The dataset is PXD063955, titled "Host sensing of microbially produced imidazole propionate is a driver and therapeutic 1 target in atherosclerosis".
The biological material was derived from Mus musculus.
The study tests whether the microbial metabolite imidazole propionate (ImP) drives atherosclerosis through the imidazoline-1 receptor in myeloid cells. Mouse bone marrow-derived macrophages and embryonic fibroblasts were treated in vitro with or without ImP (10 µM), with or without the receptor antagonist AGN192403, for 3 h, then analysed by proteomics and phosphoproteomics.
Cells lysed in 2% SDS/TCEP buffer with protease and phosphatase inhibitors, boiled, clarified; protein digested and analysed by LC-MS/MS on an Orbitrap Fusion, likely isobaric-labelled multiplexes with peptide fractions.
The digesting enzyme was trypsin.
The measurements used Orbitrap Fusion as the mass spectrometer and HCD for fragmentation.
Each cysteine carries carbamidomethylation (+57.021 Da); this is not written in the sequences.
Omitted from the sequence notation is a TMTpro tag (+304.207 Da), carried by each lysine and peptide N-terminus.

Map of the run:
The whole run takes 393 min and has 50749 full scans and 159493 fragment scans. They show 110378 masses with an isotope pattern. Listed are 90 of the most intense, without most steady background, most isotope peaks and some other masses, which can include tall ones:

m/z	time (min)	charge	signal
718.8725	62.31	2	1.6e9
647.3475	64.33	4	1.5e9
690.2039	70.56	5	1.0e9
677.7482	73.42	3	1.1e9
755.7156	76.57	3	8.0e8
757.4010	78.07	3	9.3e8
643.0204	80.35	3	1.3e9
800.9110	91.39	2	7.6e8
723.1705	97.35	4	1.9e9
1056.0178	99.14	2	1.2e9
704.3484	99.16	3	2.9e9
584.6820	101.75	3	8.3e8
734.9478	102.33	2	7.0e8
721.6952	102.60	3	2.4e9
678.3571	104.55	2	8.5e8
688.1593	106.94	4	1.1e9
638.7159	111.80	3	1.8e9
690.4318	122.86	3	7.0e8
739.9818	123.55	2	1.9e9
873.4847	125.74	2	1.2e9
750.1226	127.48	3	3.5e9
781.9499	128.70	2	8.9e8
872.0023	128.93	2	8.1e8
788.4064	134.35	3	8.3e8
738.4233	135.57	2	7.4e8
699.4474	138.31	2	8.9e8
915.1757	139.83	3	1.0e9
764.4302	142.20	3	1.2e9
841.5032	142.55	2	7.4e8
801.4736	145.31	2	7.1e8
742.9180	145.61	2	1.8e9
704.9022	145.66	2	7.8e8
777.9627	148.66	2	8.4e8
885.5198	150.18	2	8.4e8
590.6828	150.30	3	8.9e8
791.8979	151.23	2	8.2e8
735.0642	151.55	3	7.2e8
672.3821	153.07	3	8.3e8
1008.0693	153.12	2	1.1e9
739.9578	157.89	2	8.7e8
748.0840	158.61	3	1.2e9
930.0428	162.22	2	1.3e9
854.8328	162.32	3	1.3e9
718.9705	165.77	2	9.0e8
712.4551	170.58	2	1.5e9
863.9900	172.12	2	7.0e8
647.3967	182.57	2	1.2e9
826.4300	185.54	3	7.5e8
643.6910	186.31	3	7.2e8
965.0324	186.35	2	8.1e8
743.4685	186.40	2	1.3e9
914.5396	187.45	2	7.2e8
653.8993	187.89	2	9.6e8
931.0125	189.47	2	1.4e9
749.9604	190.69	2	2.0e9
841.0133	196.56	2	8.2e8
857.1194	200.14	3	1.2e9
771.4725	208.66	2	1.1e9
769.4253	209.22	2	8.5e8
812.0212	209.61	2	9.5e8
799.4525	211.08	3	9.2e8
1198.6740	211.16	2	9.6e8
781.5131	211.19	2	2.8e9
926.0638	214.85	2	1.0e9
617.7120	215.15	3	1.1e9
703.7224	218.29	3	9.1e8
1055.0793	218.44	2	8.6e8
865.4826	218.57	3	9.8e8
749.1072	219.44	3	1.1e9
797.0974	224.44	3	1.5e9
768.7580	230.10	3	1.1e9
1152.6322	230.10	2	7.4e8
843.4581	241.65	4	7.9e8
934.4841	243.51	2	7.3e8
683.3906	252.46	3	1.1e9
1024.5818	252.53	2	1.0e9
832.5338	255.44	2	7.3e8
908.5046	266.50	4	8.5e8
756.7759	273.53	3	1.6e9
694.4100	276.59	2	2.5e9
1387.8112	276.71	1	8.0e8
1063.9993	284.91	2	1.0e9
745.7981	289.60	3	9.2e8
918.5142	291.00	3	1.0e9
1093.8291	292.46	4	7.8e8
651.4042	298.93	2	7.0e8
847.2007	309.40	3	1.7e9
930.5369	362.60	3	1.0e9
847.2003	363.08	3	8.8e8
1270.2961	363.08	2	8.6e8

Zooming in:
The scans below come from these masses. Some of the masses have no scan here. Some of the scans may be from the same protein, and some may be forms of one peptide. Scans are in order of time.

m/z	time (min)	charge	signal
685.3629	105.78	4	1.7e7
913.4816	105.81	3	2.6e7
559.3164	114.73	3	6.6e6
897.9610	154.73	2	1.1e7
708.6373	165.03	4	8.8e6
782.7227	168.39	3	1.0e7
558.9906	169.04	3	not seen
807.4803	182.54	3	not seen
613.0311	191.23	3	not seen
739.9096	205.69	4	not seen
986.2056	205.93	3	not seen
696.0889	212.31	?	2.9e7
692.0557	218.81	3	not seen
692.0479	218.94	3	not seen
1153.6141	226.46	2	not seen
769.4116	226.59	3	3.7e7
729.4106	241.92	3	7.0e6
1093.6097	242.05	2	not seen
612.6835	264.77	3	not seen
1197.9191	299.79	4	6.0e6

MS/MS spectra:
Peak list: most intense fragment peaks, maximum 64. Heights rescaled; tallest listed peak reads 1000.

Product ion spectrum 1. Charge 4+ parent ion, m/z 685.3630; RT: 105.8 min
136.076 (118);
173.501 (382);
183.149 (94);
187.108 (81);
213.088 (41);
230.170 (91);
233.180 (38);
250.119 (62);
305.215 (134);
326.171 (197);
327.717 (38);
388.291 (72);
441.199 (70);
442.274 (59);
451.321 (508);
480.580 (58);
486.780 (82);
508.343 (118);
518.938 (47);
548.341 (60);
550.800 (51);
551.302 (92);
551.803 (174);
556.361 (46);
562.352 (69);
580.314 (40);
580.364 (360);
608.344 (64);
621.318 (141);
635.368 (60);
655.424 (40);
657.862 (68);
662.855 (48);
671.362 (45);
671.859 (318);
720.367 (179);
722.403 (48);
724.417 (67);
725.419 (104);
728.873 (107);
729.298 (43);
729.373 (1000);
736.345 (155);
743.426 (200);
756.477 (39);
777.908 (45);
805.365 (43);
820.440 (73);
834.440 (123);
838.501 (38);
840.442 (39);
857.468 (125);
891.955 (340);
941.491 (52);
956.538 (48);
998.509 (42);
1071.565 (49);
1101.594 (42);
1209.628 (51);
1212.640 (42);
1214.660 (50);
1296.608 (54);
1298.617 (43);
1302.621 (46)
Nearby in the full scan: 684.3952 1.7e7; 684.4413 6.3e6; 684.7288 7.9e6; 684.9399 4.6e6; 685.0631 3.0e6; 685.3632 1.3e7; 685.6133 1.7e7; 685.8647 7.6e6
Annotated peaks: 729.373 b9^2; 451.321 y1; 580.364 y2; 891.955 b12^2; 671.859 b8^2; 743.426 y3; 326.171 int DPI; 720.367 b9-18^2; 736.345 b5; 621.318 b4; 305.215 whole tag; 857.468 y4; 834.440 b11^2; 136.076 imm(Y); 725.419 y3-18; 441.199 int DPID; 562.352 y2-18; 635.368 int SKD; 548.341 int KD; 941.491 b13^2; 1071.565 y6; 722.403 int DSSK; 956.538 y5; 662.855 b8-18^2; 805.365 b6-18; 998.509 b14^2; 213.088 int DP; 840.442 y4-17
Match: GGSDDSSKDPIDVNYEK
Conf.: 99%
Close rivals: -
Protein: Poly [ADP-ribose] polymerase (Parp1, Q921K2)

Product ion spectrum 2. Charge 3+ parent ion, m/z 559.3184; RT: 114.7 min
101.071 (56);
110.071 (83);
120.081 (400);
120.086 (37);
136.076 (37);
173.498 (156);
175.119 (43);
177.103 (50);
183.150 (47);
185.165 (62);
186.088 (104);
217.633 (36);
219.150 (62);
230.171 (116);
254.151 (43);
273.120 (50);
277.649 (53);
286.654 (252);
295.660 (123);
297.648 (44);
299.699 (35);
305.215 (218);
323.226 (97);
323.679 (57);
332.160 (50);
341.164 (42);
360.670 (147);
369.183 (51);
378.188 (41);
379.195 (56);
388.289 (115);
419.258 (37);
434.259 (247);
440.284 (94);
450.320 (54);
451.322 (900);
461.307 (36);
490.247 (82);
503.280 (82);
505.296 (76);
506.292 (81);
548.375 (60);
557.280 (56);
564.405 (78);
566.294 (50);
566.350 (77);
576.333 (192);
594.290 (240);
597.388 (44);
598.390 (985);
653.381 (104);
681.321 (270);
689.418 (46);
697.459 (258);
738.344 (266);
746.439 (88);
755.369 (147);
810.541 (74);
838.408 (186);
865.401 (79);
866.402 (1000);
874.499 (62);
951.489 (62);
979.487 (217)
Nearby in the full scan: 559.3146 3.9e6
Annotated peaks: 866.402 b5; 598.390 y2; 451.322 y1; 120.081 imm(F); 681.321 b3; 738.344 b4; 697.459 y3; 434.259 b1; 594.290 b2; 305.215 whole tag; 979.487 b6; 838.408 a5; 186.088 int GQ; 810.541 y4; 951.489 a6; 101.071 imm(Q); 566.294 a2; 273.120 int SGQ; 299.699 y2^2
Match: ECSGQLVFK
Conf.: 99%
Close rivals: -
Protein: Poly [ADP-ribose] polymerase (Parp1, Q921K2)

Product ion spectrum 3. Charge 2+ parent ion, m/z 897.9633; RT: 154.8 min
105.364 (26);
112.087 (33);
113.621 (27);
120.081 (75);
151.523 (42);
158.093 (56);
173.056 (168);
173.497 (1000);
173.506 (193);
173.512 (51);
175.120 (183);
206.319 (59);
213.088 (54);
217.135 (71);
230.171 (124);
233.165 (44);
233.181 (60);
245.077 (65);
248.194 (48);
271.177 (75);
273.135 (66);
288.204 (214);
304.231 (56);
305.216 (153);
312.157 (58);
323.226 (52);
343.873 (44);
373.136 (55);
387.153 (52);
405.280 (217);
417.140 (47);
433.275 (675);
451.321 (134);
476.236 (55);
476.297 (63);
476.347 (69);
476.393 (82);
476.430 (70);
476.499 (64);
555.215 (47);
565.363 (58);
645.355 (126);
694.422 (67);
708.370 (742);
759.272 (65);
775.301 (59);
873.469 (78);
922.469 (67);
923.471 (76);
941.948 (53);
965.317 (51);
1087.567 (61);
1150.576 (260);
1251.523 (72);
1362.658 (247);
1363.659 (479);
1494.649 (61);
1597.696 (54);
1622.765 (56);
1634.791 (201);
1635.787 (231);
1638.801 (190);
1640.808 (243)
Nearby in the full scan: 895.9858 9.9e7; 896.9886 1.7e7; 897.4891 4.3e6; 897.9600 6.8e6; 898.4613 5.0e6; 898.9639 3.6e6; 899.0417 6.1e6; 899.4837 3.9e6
Annotated peaks: 708.370 y6; 433.275 b1; 1150.576 y10; 1362.658 y12; 405.280 a1; 288.204 y2; 175.120 y1; 305.216 whole tag; 645.355 b3; 873.469 b5; 923.471 y8 M+1; 120.081 imm(F); 271.177 y2-17; 922.469 y8; 1087.567 b7; 312.157 int PDV; 158.093 y1-17; 112.087 imm(R-17)
Match: QPDVEVDGFSELR
Conf.: 99%
Close rivals: -
Protein: Poly [ADP-ribose] polymerase (Parp1, Q921K2)

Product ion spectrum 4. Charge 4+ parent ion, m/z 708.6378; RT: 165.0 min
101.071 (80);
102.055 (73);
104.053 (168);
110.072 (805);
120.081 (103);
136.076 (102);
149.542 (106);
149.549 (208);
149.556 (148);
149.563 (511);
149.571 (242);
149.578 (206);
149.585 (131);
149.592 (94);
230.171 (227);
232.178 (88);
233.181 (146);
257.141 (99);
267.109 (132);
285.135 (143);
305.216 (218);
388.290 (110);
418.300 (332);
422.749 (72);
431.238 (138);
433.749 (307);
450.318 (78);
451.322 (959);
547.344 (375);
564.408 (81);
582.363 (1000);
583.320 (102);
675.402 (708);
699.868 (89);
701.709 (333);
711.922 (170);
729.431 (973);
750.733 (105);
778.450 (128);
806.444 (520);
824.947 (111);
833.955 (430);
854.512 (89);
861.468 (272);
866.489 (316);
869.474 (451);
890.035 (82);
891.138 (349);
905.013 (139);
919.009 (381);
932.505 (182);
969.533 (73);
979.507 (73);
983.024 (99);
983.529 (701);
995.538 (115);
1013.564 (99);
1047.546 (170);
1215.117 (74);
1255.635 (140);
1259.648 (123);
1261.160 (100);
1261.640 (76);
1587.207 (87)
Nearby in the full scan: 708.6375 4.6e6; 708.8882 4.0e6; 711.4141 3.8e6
Annotated peaks: 582.363 y2; 729.431 y3; 451.322 y1; 110.072 imm(H); 675.402 b3; 983.529 b12^2; 806.444 b4; 869.474 b10^2; 833.955 b9^2; 919.009 b11^2; 547.344 b2; 701.709 b13^3; 418.300 b1; 866.489 y4; 433.749 y4^2; 861.468 int PSKED; 305.216 whole tag; 932.505 int PSKEDA; 711.922 b7^2; 104.053 imm(M); 285.135 int HF; 267.109 int EH; 778.450 a4; 995.538 y5; 824.947 b9-18^2; 750.733 b14^3; 120.081 imm(F); 583.320 y7^2; 257.141 int HF-28; 101.071 imm(Q); 102.055 imm(E)
Match: LEQMPSKEDAVEHFMK
Conf.: 99%
Close rivals: -
Protein: Poly [ADP-ribose] polymerase (Parp1, Q921K2)

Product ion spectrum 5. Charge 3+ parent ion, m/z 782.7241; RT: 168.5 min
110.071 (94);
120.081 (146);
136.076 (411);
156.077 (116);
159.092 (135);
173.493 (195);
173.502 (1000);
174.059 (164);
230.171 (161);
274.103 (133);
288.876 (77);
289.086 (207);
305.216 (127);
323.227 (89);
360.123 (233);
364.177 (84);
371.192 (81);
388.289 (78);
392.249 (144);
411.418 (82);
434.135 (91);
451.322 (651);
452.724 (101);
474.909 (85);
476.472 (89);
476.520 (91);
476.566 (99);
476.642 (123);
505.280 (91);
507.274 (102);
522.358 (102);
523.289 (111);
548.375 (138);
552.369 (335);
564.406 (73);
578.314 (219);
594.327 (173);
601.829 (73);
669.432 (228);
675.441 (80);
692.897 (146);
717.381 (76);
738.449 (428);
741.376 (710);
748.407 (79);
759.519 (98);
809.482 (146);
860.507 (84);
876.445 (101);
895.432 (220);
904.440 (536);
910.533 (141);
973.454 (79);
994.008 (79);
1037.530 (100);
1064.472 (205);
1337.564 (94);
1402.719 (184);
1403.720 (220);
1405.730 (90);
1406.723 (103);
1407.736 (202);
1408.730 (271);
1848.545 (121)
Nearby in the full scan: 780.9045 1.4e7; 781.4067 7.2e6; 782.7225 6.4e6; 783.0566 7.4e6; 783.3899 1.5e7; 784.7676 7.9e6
Annotated peaks: 741.376 b4; 451.322 y1; 904.440 b5; 738.449 y3; 136.076 imm(Y); 552.369 y2; 578.314 b3; 1064.472 b6; 809.482 y4; 392.249 b1; 910.533 y5; 159.092 imm(W); 274.103 int TGD; 305.216 whole tag; 507.274 b2; 876.445 a5; 1337.564 b9; 434.135 int CTGD
Match: SDAYYCTGDVTAWTK
Conf.: 99%
Close rivals: -
Protein: Poly [ADP-ribose] polymerase (Parp1, Q921K2)

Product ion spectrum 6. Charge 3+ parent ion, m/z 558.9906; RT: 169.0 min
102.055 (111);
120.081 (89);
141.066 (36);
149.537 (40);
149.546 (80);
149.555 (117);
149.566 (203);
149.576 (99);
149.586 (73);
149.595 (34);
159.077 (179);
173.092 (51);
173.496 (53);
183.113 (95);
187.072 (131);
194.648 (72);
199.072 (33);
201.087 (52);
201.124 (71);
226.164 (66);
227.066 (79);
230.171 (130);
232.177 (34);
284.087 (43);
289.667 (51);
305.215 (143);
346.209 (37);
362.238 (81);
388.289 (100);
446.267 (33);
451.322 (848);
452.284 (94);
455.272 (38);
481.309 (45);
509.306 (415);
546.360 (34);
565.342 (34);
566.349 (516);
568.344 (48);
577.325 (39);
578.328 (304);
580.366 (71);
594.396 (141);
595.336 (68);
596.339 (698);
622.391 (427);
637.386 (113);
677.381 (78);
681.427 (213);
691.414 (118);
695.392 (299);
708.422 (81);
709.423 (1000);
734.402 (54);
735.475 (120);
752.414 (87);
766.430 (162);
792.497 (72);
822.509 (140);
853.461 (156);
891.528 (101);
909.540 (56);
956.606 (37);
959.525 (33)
Annotated peaks: 709.423 b4; 451.322 y1; 596.339 b3; 566.349 y2; 509.306 b2; 578.328 b3-18; 695.392 y3; 681.427 a4; 159.077 int SA; 766.430 y4; 853.461 y5; 305.215 whole tag; 822.509 b5; 691.414 b4-18; 102.055 imm(E); 891.528 b6-18; 183.113 int SL-18; 120.081 imm(F); 362.238 b1; 677.381 y3-18; 201.124 int SL; 226.164 y1^2; 909.540 b6; 201.087 int AE; 173.092 int AE-28; 568.344 a3; 481.309 a2; 141.066 int SA-18
Match: GFSLLSAEDK
Conf.: 99%
Close rivals: -
Protein: Poly [ADP-ribose] polymerase (Parp1, Q921K2)

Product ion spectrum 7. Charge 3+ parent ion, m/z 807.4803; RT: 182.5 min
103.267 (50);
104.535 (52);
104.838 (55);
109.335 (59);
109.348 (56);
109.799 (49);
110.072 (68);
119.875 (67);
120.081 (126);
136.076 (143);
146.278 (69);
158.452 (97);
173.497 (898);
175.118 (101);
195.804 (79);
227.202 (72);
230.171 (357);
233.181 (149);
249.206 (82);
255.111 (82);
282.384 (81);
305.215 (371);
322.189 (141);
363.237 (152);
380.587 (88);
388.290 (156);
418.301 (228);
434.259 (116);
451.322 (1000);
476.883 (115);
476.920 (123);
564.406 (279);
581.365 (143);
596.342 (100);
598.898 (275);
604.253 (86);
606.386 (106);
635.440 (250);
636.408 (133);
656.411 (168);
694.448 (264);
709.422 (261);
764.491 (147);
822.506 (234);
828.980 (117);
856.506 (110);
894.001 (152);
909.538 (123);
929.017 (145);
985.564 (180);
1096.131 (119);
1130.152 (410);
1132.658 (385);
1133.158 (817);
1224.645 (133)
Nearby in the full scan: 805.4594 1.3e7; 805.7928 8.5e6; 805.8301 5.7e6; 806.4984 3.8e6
Against scan 6, this peptide measures about 745.47 Da heavier. Recurring here: scan 6's b3, b4, b5, b6 and y1. Moved by the same mass, divided by the ion's charge: that scan's y1^2 to 598.898 (y5^2 here).
Annotated peaks: 451.322 y1; 305.215 whole tag; 564.406 y2; 598.898 y5^2; 709.422 b4; 635.440 y3; 822.506 b5; 985.564 b13^2; 656.411 y6^2; 764.491 y4; 929.017 b12^2; 1224.645 b9; 120.081 imm(F); 909.538 b6; 828.980 b10^2; 856.506 y10^2; 596.342 b3
Match: GFSLLSAEDKEALK
Conf.: 99%
Close rivals: -
Protein: Poly [ADP-ribose] polymerase (Parp1, Q921K2)

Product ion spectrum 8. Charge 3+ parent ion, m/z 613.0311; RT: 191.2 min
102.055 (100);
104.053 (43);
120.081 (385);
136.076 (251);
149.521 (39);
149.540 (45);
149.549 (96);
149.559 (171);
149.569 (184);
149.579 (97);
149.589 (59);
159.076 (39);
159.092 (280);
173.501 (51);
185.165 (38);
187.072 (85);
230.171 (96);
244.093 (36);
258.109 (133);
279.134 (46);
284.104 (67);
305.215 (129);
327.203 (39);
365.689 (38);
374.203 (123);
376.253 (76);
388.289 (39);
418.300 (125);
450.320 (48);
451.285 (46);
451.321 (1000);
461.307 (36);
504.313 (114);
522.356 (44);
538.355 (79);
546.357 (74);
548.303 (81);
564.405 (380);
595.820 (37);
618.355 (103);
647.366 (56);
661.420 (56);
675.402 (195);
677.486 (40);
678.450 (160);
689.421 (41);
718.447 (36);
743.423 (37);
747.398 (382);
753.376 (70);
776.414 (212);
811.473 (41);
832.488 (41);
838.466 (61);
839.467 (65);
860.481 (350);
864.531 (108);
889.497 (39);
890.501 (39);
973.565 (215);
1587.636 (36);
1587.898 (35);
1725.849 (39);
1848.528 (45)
Annotated peaks: 451.321 y1; 747.398 b4; 564.405 y2; 860.481 b5; 159.092 imm(W); 973.565 b6; 678.450 y3; 305.215 whole tag; 504.313 b2; 864.531 y4; 618.355 b3; 102.055 imm(E); 376.253 b1; 661.420 y3-17; 832.488 a5; 244.093 int NE
Match: AQNELIWNIK
Conf.: 99%
Close rivals: -
Protein: Poly [ADP-ribose] polymerase (Parp1, Q921K2)

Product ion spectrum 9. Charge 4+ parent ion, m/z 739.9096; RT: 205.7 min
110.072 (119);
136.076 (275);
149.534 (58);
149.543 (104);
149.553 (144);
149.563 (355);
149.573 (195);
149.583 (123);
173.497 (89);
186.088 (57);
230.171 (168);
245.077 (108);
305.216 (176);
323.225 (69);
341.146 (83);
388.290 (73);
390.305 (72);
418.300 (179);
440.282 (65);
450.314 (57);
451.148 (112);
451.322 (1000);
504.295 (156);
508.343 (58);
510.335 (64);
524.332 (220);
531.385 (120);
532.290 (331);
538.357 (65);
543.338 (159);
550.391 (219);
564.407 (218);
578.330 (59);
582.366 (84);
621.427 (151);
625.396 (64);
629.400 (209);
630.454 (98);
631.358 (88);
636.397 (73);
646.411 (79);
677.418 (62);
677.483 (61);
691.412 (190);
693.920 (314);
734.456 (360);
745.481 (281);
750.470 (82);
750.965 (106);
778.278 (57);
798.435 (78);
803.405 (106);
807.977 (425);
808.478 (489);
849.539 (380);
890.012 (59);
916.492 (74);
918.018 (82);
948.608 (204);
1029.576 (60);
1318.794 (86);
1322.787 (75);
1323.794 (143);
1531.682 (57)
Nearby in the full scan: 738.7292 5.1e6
Annotated peaks: 451.322 y1; 808.478 b8^2 M+1; 807.977 b8^2; 693.920 b6^2; 136.076 imm(Y); 524.332 b3^2; 550.391 y2; 629.400 b5^2; 305.216 whole tag; 621.427 y3; 750.470 y4; 918.018 b10^2
Match: KFYPLEIDYGQDEEAVK
Conf.: 99%
Close rivals: -
Protein: Poly [ADP-ribose] polymerase (Parp1, Q921K2)

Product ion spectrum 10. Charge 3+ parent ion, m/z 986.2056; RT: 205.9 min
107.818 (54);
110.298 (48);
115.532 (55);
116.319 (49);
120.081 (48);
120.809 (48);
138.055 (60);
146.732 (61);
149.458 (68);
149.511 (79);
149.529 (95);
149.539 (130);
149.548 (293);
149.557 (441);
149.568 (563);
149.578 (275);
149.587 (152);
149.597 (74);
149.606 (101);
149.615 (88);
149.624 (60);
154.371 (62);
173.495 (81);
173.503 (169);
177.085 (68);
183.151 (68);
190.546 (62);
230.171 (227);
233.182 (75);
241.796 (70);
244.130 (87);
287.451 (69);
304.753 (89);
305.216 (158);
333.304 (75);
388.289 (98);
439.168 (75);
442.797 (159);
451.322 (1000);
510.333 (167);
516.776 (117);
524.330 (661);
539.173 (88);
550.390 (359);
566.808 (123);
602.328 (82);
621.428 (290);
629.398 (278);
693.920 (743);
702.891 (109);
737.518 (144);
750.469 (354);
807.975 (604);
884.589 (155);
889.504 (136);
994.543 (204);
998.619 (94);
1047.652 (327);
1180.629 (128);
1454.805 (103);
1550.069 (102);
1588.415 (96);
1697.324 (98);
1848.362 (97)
The same neutral mass as scan 9, in a different charge state and at about the same time. Shared peaks include that scan's b3^2, b5^2, b6^2, b8^2, y1, y2, y3 and y4.
Annotated peaks: 451.322 y1; 693.920 b6^2; 524.330 b3^2; 807.975 b8^2; 550.390 y2; 750.469 y4; 1047.652 b3; 621.428 y3; 629.398 b5^2; 994.543 y6; 442.797 b2^2; 305.216 whole tag; 884.589 b2; 737.518 b1; 889.504 b9^2; 120.081 imm(F)
Match: KFYPLEIDYGQDEEAVK
Conf.: 99%
Close rivals: -
Protein: Poly [ADP-ribose] polymerase (Parp1, Q921K2)

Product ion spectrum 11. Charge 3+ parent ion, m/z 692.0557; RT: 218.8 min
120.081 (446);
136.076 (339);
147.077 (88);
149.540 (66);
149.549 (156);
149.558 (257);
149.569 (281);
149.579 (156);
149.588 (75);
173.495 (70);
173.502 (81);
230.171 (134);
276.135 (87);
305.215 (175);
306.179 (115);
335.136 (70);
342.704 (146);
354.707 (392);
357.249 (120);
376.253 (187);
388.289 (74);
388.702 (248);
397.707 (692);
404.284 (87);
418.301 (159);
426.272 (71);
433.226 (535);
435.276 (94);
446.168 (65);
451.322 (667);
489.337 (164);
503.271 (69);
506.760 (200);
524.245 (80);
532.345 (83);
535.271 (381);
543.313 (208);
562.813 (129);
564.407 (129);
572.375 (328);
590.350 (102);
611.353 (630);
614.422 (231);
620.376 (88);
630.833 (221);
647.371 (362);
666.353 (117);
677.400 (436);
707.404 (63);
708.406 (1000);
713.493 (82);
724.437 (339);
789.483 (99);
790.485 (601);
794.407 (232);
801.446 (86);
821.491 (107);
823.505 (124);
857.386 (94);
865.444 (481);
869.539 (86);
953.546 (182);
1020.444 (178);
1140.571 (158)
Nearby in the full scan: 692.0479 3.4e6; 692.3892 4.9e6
Annotated peaks: 708.406 y3; 451.322 y1; 611.353 y2; 865.444 b6; 120.081 imm(F); 354.707 y3^2; 647.371 b4; 794.407 b5; 305.215 whole tag; 1140.571 b9; 306.179 y2^2; 821.491 y4; 590.350 b3; 276.135 int AFG; 404.284 b1; 801.446 b6-64
Match: VADGM[Oxidation]AFGALLPCK
Conf.: 90%
Close rivals: -
Protein: Poly [ADP-ribose] polymerase (Parp1, Q921K2)

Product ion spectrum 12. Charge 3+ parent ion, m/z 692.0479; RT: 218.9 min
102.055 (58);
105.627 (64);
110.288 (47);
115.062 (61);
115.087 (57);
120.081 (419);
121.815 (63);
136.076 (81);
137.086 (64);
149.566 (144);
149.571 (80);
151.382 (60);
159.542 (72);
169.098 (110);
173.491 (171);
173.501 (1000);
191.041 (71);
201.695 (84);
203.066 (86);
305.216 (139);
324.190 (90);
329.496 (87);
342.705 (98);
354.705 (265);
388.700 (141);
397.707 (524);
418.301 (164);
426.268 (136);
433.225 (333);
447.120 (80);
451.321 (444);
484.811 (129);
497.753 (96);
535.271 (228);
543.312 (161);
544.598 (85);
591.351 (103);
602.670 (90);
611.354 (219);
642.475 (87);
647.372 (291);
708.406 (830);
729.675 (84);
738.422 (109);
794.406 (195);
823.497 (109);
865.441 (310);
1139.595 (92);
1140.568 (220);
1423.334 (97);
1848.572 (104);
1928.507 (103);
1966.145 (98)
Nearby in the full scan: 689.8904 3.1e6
The same precursor as scan 11 and at about the same time. Recurring here: that scan's b4, b5, b6, b9, y1, y2, y3 and y3^2.
Annotated peaks: 708.406 y3; 451.321 y1; 120.081 imm(F); 865.441 b6; 647.372 b4; 354.705 y3^2; 1140.568 b9; 611.354 y2; 794.406 b5; 305.216 whole tag
Match: VADGM[Oxidation]AFGALLPCK
Conf.: 99%
Close rivals: -
Protein: Poly [ADP-ribose] polymerase (Parp1, Q921K2)

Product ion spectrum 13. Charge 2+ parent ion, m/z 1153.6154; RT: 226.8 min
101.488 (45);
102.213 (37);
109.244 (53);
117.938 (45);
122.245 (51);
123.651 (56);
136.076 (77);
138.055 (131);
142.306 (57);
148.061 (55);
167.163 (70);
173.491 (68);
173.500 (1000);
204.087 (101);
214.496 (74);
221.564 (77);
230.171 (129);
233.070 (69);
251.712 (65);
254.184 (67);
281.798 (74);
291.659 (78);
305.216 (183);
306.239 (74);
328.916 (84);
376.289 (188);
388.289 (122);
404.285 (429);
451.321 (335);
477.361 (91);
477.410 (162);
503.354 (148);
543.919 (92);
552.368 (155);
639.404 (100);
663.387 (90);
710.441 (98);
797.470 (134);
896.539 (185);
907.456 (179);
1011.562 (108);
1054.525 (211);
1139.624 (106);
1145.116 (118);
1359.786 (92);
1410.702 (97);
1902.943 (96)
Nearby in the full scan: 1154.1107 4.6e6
Annotated peaks: 404.285 b1; 451.321 y1; 1054.525 b6; 376.289 a1; 896.539 y6; 305.216 whole tag; 907.456 b5; 552.368 y2; 503.354 b2; 797.470 y5; 1145.116 precursor-17^2; 1011.562 y7; 1139.624 y8; 639.404 y3; 710.441 y4; 1410.702 b9; 1902.943 y14; 663.387 b3
Match: VVCEDFLQDVSASTK
Conf.: 99%
Close rivals: -
Protein: Poly [ADP-ribose] polymerase (Parp1, Q921K2)

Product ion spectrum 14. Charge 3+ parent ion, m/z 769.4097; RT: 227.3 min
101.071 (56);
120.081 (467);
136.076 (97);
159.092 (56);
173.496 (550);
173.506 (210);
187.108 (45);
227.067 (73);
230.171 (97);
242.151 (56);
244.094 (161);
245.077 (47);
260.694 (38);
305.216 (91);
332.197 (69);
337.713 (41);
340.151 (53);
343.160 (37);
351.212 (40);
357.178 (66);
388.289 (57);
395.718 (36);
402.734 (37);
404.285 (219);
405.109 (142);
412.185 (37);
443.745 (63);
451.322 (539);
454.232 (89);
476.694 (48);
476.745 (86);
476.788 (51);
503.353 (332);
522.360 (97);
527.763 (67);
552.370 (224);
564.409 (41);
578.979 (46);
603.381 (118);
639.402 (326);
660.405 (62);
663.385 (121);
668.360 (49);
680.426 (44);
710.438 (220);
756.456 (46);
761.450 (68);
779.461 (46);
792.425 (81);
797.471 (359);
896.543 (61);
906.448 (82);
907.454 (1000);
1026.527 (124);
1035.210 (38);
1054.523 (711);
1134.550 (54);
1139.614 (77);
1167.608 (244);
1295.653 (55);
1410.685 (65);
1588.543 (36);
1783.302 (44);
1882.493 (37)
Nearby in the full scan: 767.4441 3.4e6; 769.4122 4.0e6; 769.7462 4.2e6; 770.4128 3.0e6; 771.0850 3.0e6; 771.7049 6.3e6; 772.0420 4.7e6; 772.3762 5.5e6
The same neutral mass as scan 13, at another charge. Recurring here: that scan's b6, b9, y1, y2, y3, y4, y5 and y6.
Annotated peaks: 907.454 b5; 1054.523 b6; 451.322 y1; 120.081 imm(F); 797.471 y5; 503.353 b2; 639.402 y3; 1167.608 b7; 552.370 y2; 710.438 y4; 404.285 b1; 244.094 int QD; 405.109 int CED; 1026.527 a6; 663.385 b3; 305.216 whole tag; 792.425 b4; 1139.614 a7; 227.067 int ED-18; 357.178 int LQD; 1410.685 b9; 896.543 y6; 101.071 imm(Q); 242.151 int LQ; 245.077 int ED; 779.461 y5-18; 187.108 int VS; 343.160 int QDV
Match: VVCEDFLQDVSASTK
Conf.: 99%
Close rivals: -
Protein: Poly [ADP-ribose] polymerase (Parp1, Q921K2)

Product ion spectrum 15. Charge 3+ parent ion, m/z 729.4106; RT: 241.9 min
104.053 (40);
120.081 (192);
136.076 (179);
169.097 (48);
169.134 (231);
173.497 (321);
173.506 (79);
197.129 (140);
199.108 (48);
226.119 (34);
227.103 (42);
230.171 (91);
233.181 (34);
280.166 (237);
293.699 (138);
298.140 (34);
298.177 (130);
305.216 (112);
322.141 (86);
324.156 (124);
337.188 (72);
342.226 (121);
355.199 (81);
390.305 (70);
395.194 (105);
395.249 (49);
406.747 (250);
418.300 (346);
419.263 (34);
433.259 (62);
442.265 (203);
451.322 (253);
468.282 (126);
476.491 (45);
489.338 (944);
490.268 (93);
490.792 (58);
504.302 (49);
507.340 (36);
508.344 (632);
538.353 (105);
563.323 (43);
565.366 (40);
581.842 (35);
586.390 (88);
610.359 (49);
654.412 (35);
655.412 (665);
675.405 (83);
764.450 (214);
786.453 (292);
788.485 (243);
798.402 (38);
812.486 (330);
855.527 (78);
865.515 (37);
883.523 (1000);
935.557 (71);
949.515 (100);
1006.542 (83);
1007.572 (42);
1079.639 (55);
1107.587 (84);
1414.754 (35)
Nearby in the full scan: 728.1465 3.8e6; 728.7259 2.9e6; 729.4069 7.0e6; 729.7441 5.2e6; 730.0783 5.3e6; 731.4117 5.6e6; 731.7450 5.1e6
Annotated peaks: 883.523 b6; 489.338 b2; 655.412 y3; 508.344 y2; 418.300 b1; 812.486 b5; 786.453 y4; 451.322 y1; 280.166 int PVT-18; 169.134 int PV-28; 120.081 imm(F); 136.076 imm(Y); 197.129 int PV; 298.177 int PVT; 324.156 int PPE; 305.216 whole tag; 395.194 int APPE; 949.515 y5; 586.390 b3; 322.141 int TGY; 1107.587 y7; 1006.542 y6; 355.199 int PVTG; 855.527 a6; 390.305 a1; 1079.639 b8; 169.097 int AP; 199.108 int PE-28; 227.103 int PE; 104.053 imm(M); 865.515 b6-18; 298.140 int PEA
Match: IAPPEAPVTGYMFGK
Conf.: 99%
Close rivals: -
Protein: Poly [ADP-ribose] polymerase (Parp1, Q921K2)

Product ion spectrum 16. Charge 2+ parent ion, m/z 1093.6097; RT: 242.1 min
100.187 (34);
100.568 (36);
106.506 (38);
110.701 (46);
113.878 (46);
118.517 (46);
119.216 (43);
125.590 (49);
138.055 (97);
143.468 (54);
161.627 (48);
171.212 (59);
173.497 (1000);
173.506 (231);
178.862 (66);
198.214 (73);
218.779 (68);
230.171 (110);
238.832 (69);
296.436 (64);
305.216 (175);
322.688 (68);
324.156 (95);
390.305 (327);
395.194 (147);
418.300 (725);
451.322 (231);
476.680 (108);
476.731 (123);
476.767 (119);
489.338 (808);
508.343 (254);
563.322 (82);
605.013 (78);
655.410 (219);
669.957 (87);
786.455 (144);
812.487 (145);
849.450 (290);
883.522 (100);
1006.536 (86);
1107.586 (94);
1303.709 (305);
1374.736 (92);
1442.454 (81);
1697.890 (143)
The same neutral mass as scan 15, in a different charge state and at about the same time. Recurring here: scan 15's b5, b6, y1, y2, y3, y4, y6 and y7.
Annotated peaks: 489.338 b2; 418.300 b1; 390.305 a1; 1303.709 y9; 849.450 y13^2; 508.343 y2; 451.322 y1; 655.410 y3; 305.216 whole tag; 395.194 int APPE; 812.487 b5; 786.455 y4; 1697.890 y13; 883.522 b6; 324.156 int PPE; 1107.586 y7; 1374.736 y10; 1006.536 y6
Match: IAPPEAPVTGYMFGK
Conf.: 99%
Close rivals: -
Protein: Poly [ADP-ribose] polymerase (Parp1, Q921K2)

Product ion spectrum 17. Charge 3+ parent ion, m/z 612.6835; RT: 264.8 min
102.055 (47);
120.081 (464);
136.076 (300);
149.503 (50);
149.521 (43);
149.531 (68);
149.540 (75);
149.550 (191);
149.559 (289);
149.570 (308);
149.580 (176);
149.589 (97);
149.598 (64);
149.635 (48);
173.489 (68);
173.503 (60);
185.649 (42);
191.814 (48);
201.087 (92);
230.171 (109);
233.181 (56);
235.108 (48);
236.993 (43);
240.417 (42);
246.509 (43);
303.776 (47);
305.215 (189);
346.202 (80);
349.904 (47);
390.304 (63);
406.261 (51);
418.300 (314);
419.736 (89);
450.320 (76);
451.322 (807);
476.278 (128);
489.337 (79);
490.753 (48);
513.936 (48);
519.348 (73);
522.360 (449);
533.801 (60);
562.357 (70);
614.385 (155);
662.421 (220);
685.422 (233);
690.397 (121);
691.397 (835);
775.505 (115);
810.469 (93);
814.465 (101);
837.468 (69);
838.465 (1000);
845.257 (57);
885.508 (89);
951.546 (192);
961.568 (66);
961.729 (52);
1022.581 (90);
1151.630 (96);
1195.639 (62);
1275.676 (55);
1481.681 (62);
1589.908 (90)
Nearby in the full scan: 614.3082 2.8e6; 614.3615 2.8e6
Annotated peaks: 838.465 b5; 691.397 b4; 451.322 y1; 120.081 imm(F); 522.360 y2; 136.076 imm(Y); 685.422 y3; 951.546 b6; 305.215 whole tag; 814.465 y4; 1151.630 b8; 810.469 a5; 201.087 int AE; 1022.581 b7; 885.508 y5; 519.348 b2; 406.261 b1; 235.108 int YA; 102.055 imm(E)
Match: TLGDFLAEYAK
Conf.: 99%
Close rivals: -
Protein: Poly [ADP-ribose] polymerase (Parp1, Q921K2)

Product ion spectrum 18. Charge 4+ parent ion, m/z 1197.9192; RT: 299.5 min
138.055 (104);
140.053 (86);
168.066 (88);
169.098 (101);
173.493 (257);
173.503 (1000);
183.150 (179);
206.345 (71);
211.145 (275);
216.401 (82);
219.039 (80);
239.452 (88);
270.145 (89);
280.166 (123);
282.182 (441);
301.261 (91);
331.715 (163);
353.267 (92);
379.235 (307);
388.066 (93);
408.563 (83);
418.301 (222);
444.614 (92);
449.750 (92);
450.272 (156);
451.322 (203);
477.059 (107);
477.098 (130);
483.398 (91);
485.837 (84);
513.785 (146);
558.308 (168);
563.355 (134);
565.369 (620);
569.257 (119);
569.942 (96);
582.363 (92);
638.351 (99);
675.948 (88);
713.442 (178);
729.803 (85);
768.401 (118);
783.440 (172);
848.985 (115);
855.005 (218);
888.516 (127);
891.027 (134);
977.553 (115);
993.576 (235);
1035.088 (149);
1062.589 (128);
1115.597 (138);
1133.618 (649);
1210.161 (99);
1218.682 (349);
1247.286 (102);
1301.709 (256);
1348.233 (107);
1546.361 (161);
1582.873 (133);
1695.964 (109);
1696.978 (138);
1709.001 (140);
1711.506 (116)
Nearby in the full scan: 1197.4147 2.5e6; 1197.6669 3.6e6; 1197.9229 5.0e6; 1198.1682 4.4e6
Annotated peaks: 1133.618 b8; 565.369 b2; 282.182 int APL; 1218.682 y18^2; 379.235 int PAPL; 211.145 int PL; 1301.709 b10; 993.576 y6; 418.301 b1; 855.005 y10^2; 451.322 y1; 183.150 int PL-28; 713.442 y7^2; 783.440 y4; 1546.361 y25^2; 450.272 int PAPLA; 1709.001 y10; 1696.978 b14 M+1; 1115.597 b8-18; 563.355 int PAPLAL; 1582.873 b13; 1062.589 b7; 888.516 b5; 569.257 int PPESSA; 977.553 y13^2; 1695.964 b14; 1348.233 y21^2; 169.098 int AP; 1210.161 y18-17^2; 582.363 y2; 270.145 int APT
Match: IFPPESSAPAPLALPLSVTSAPTAVNSSAPADKPLSNMK at M+2
Conf.: 90%
Close rivals: -
Protein: Poly [ADP-ribose] polymerase (Parp1, Q921K2)

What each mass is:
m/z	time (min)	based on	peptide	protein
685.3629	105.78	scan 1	GGSDDSSKDPIDVNYEK	Parp1
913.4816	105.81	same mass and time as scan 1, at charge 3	GGSDDSSKDPIDVNYEK	Parp1
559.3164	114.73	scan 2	ECSGQLVFK	Parp1
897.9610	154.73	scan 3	QPDVEVDGFSELR	Parp1
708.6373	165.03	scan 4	LEQMPSKEDAVEHFMK	Parp1
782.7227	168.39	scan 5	SDAYYCTGDVTAWTK	Parp1
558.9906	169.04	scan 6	GFSLLSAEDK	Parp1
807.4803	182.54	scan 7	GFSLLSAEDKEALK	Parp1
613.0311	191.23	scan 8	AQNELIWNIK	Parp1
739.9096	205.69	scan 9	KFYPLEIDYGQDEEAVK	Parp1
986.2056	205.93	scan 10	KFYPLEIDYGQDEEAVK	Parp1
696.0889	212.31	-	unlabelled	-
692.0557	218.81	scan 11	VADGM[Oxidation]AFGALLPCK	Parp1
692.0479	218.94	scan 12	VADGM[Oxidation]AFGALLPCK	Parp1
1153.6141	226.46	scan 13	VVCEDFLQDVSASTK	Parp1
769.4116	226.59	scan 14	VVCEDFLQDVSASTK	Parp1
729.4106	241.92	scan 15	IAPPEAPVTGYMFGK	Parp1
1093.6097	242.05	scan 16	IAPPEAPVTGYMFGK	Parp1
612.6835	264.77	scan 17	TLGDFLAEYAK	Parp1
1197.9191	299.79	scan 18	IFPPESSAPAPLALPLSVTSAPTAVNSSAPADKPLSNMK at M+2	Parp1

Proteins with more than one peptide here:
- Scans 1, 2, 3, 4, 5, 6, 7, 8, 9, 10, 11, 12, 13, 14, 15, 16, 17 and 18: 14 peptides of Poly [ADP-ribose] polymerase (Parp1, Q921K2). These scans cover residues 66-78, 109-119, 183-196, 241-250, 284-321, 357-395, 454-468, 601-616, 637-653, 780-796 and 879-893 of its 1014 residues.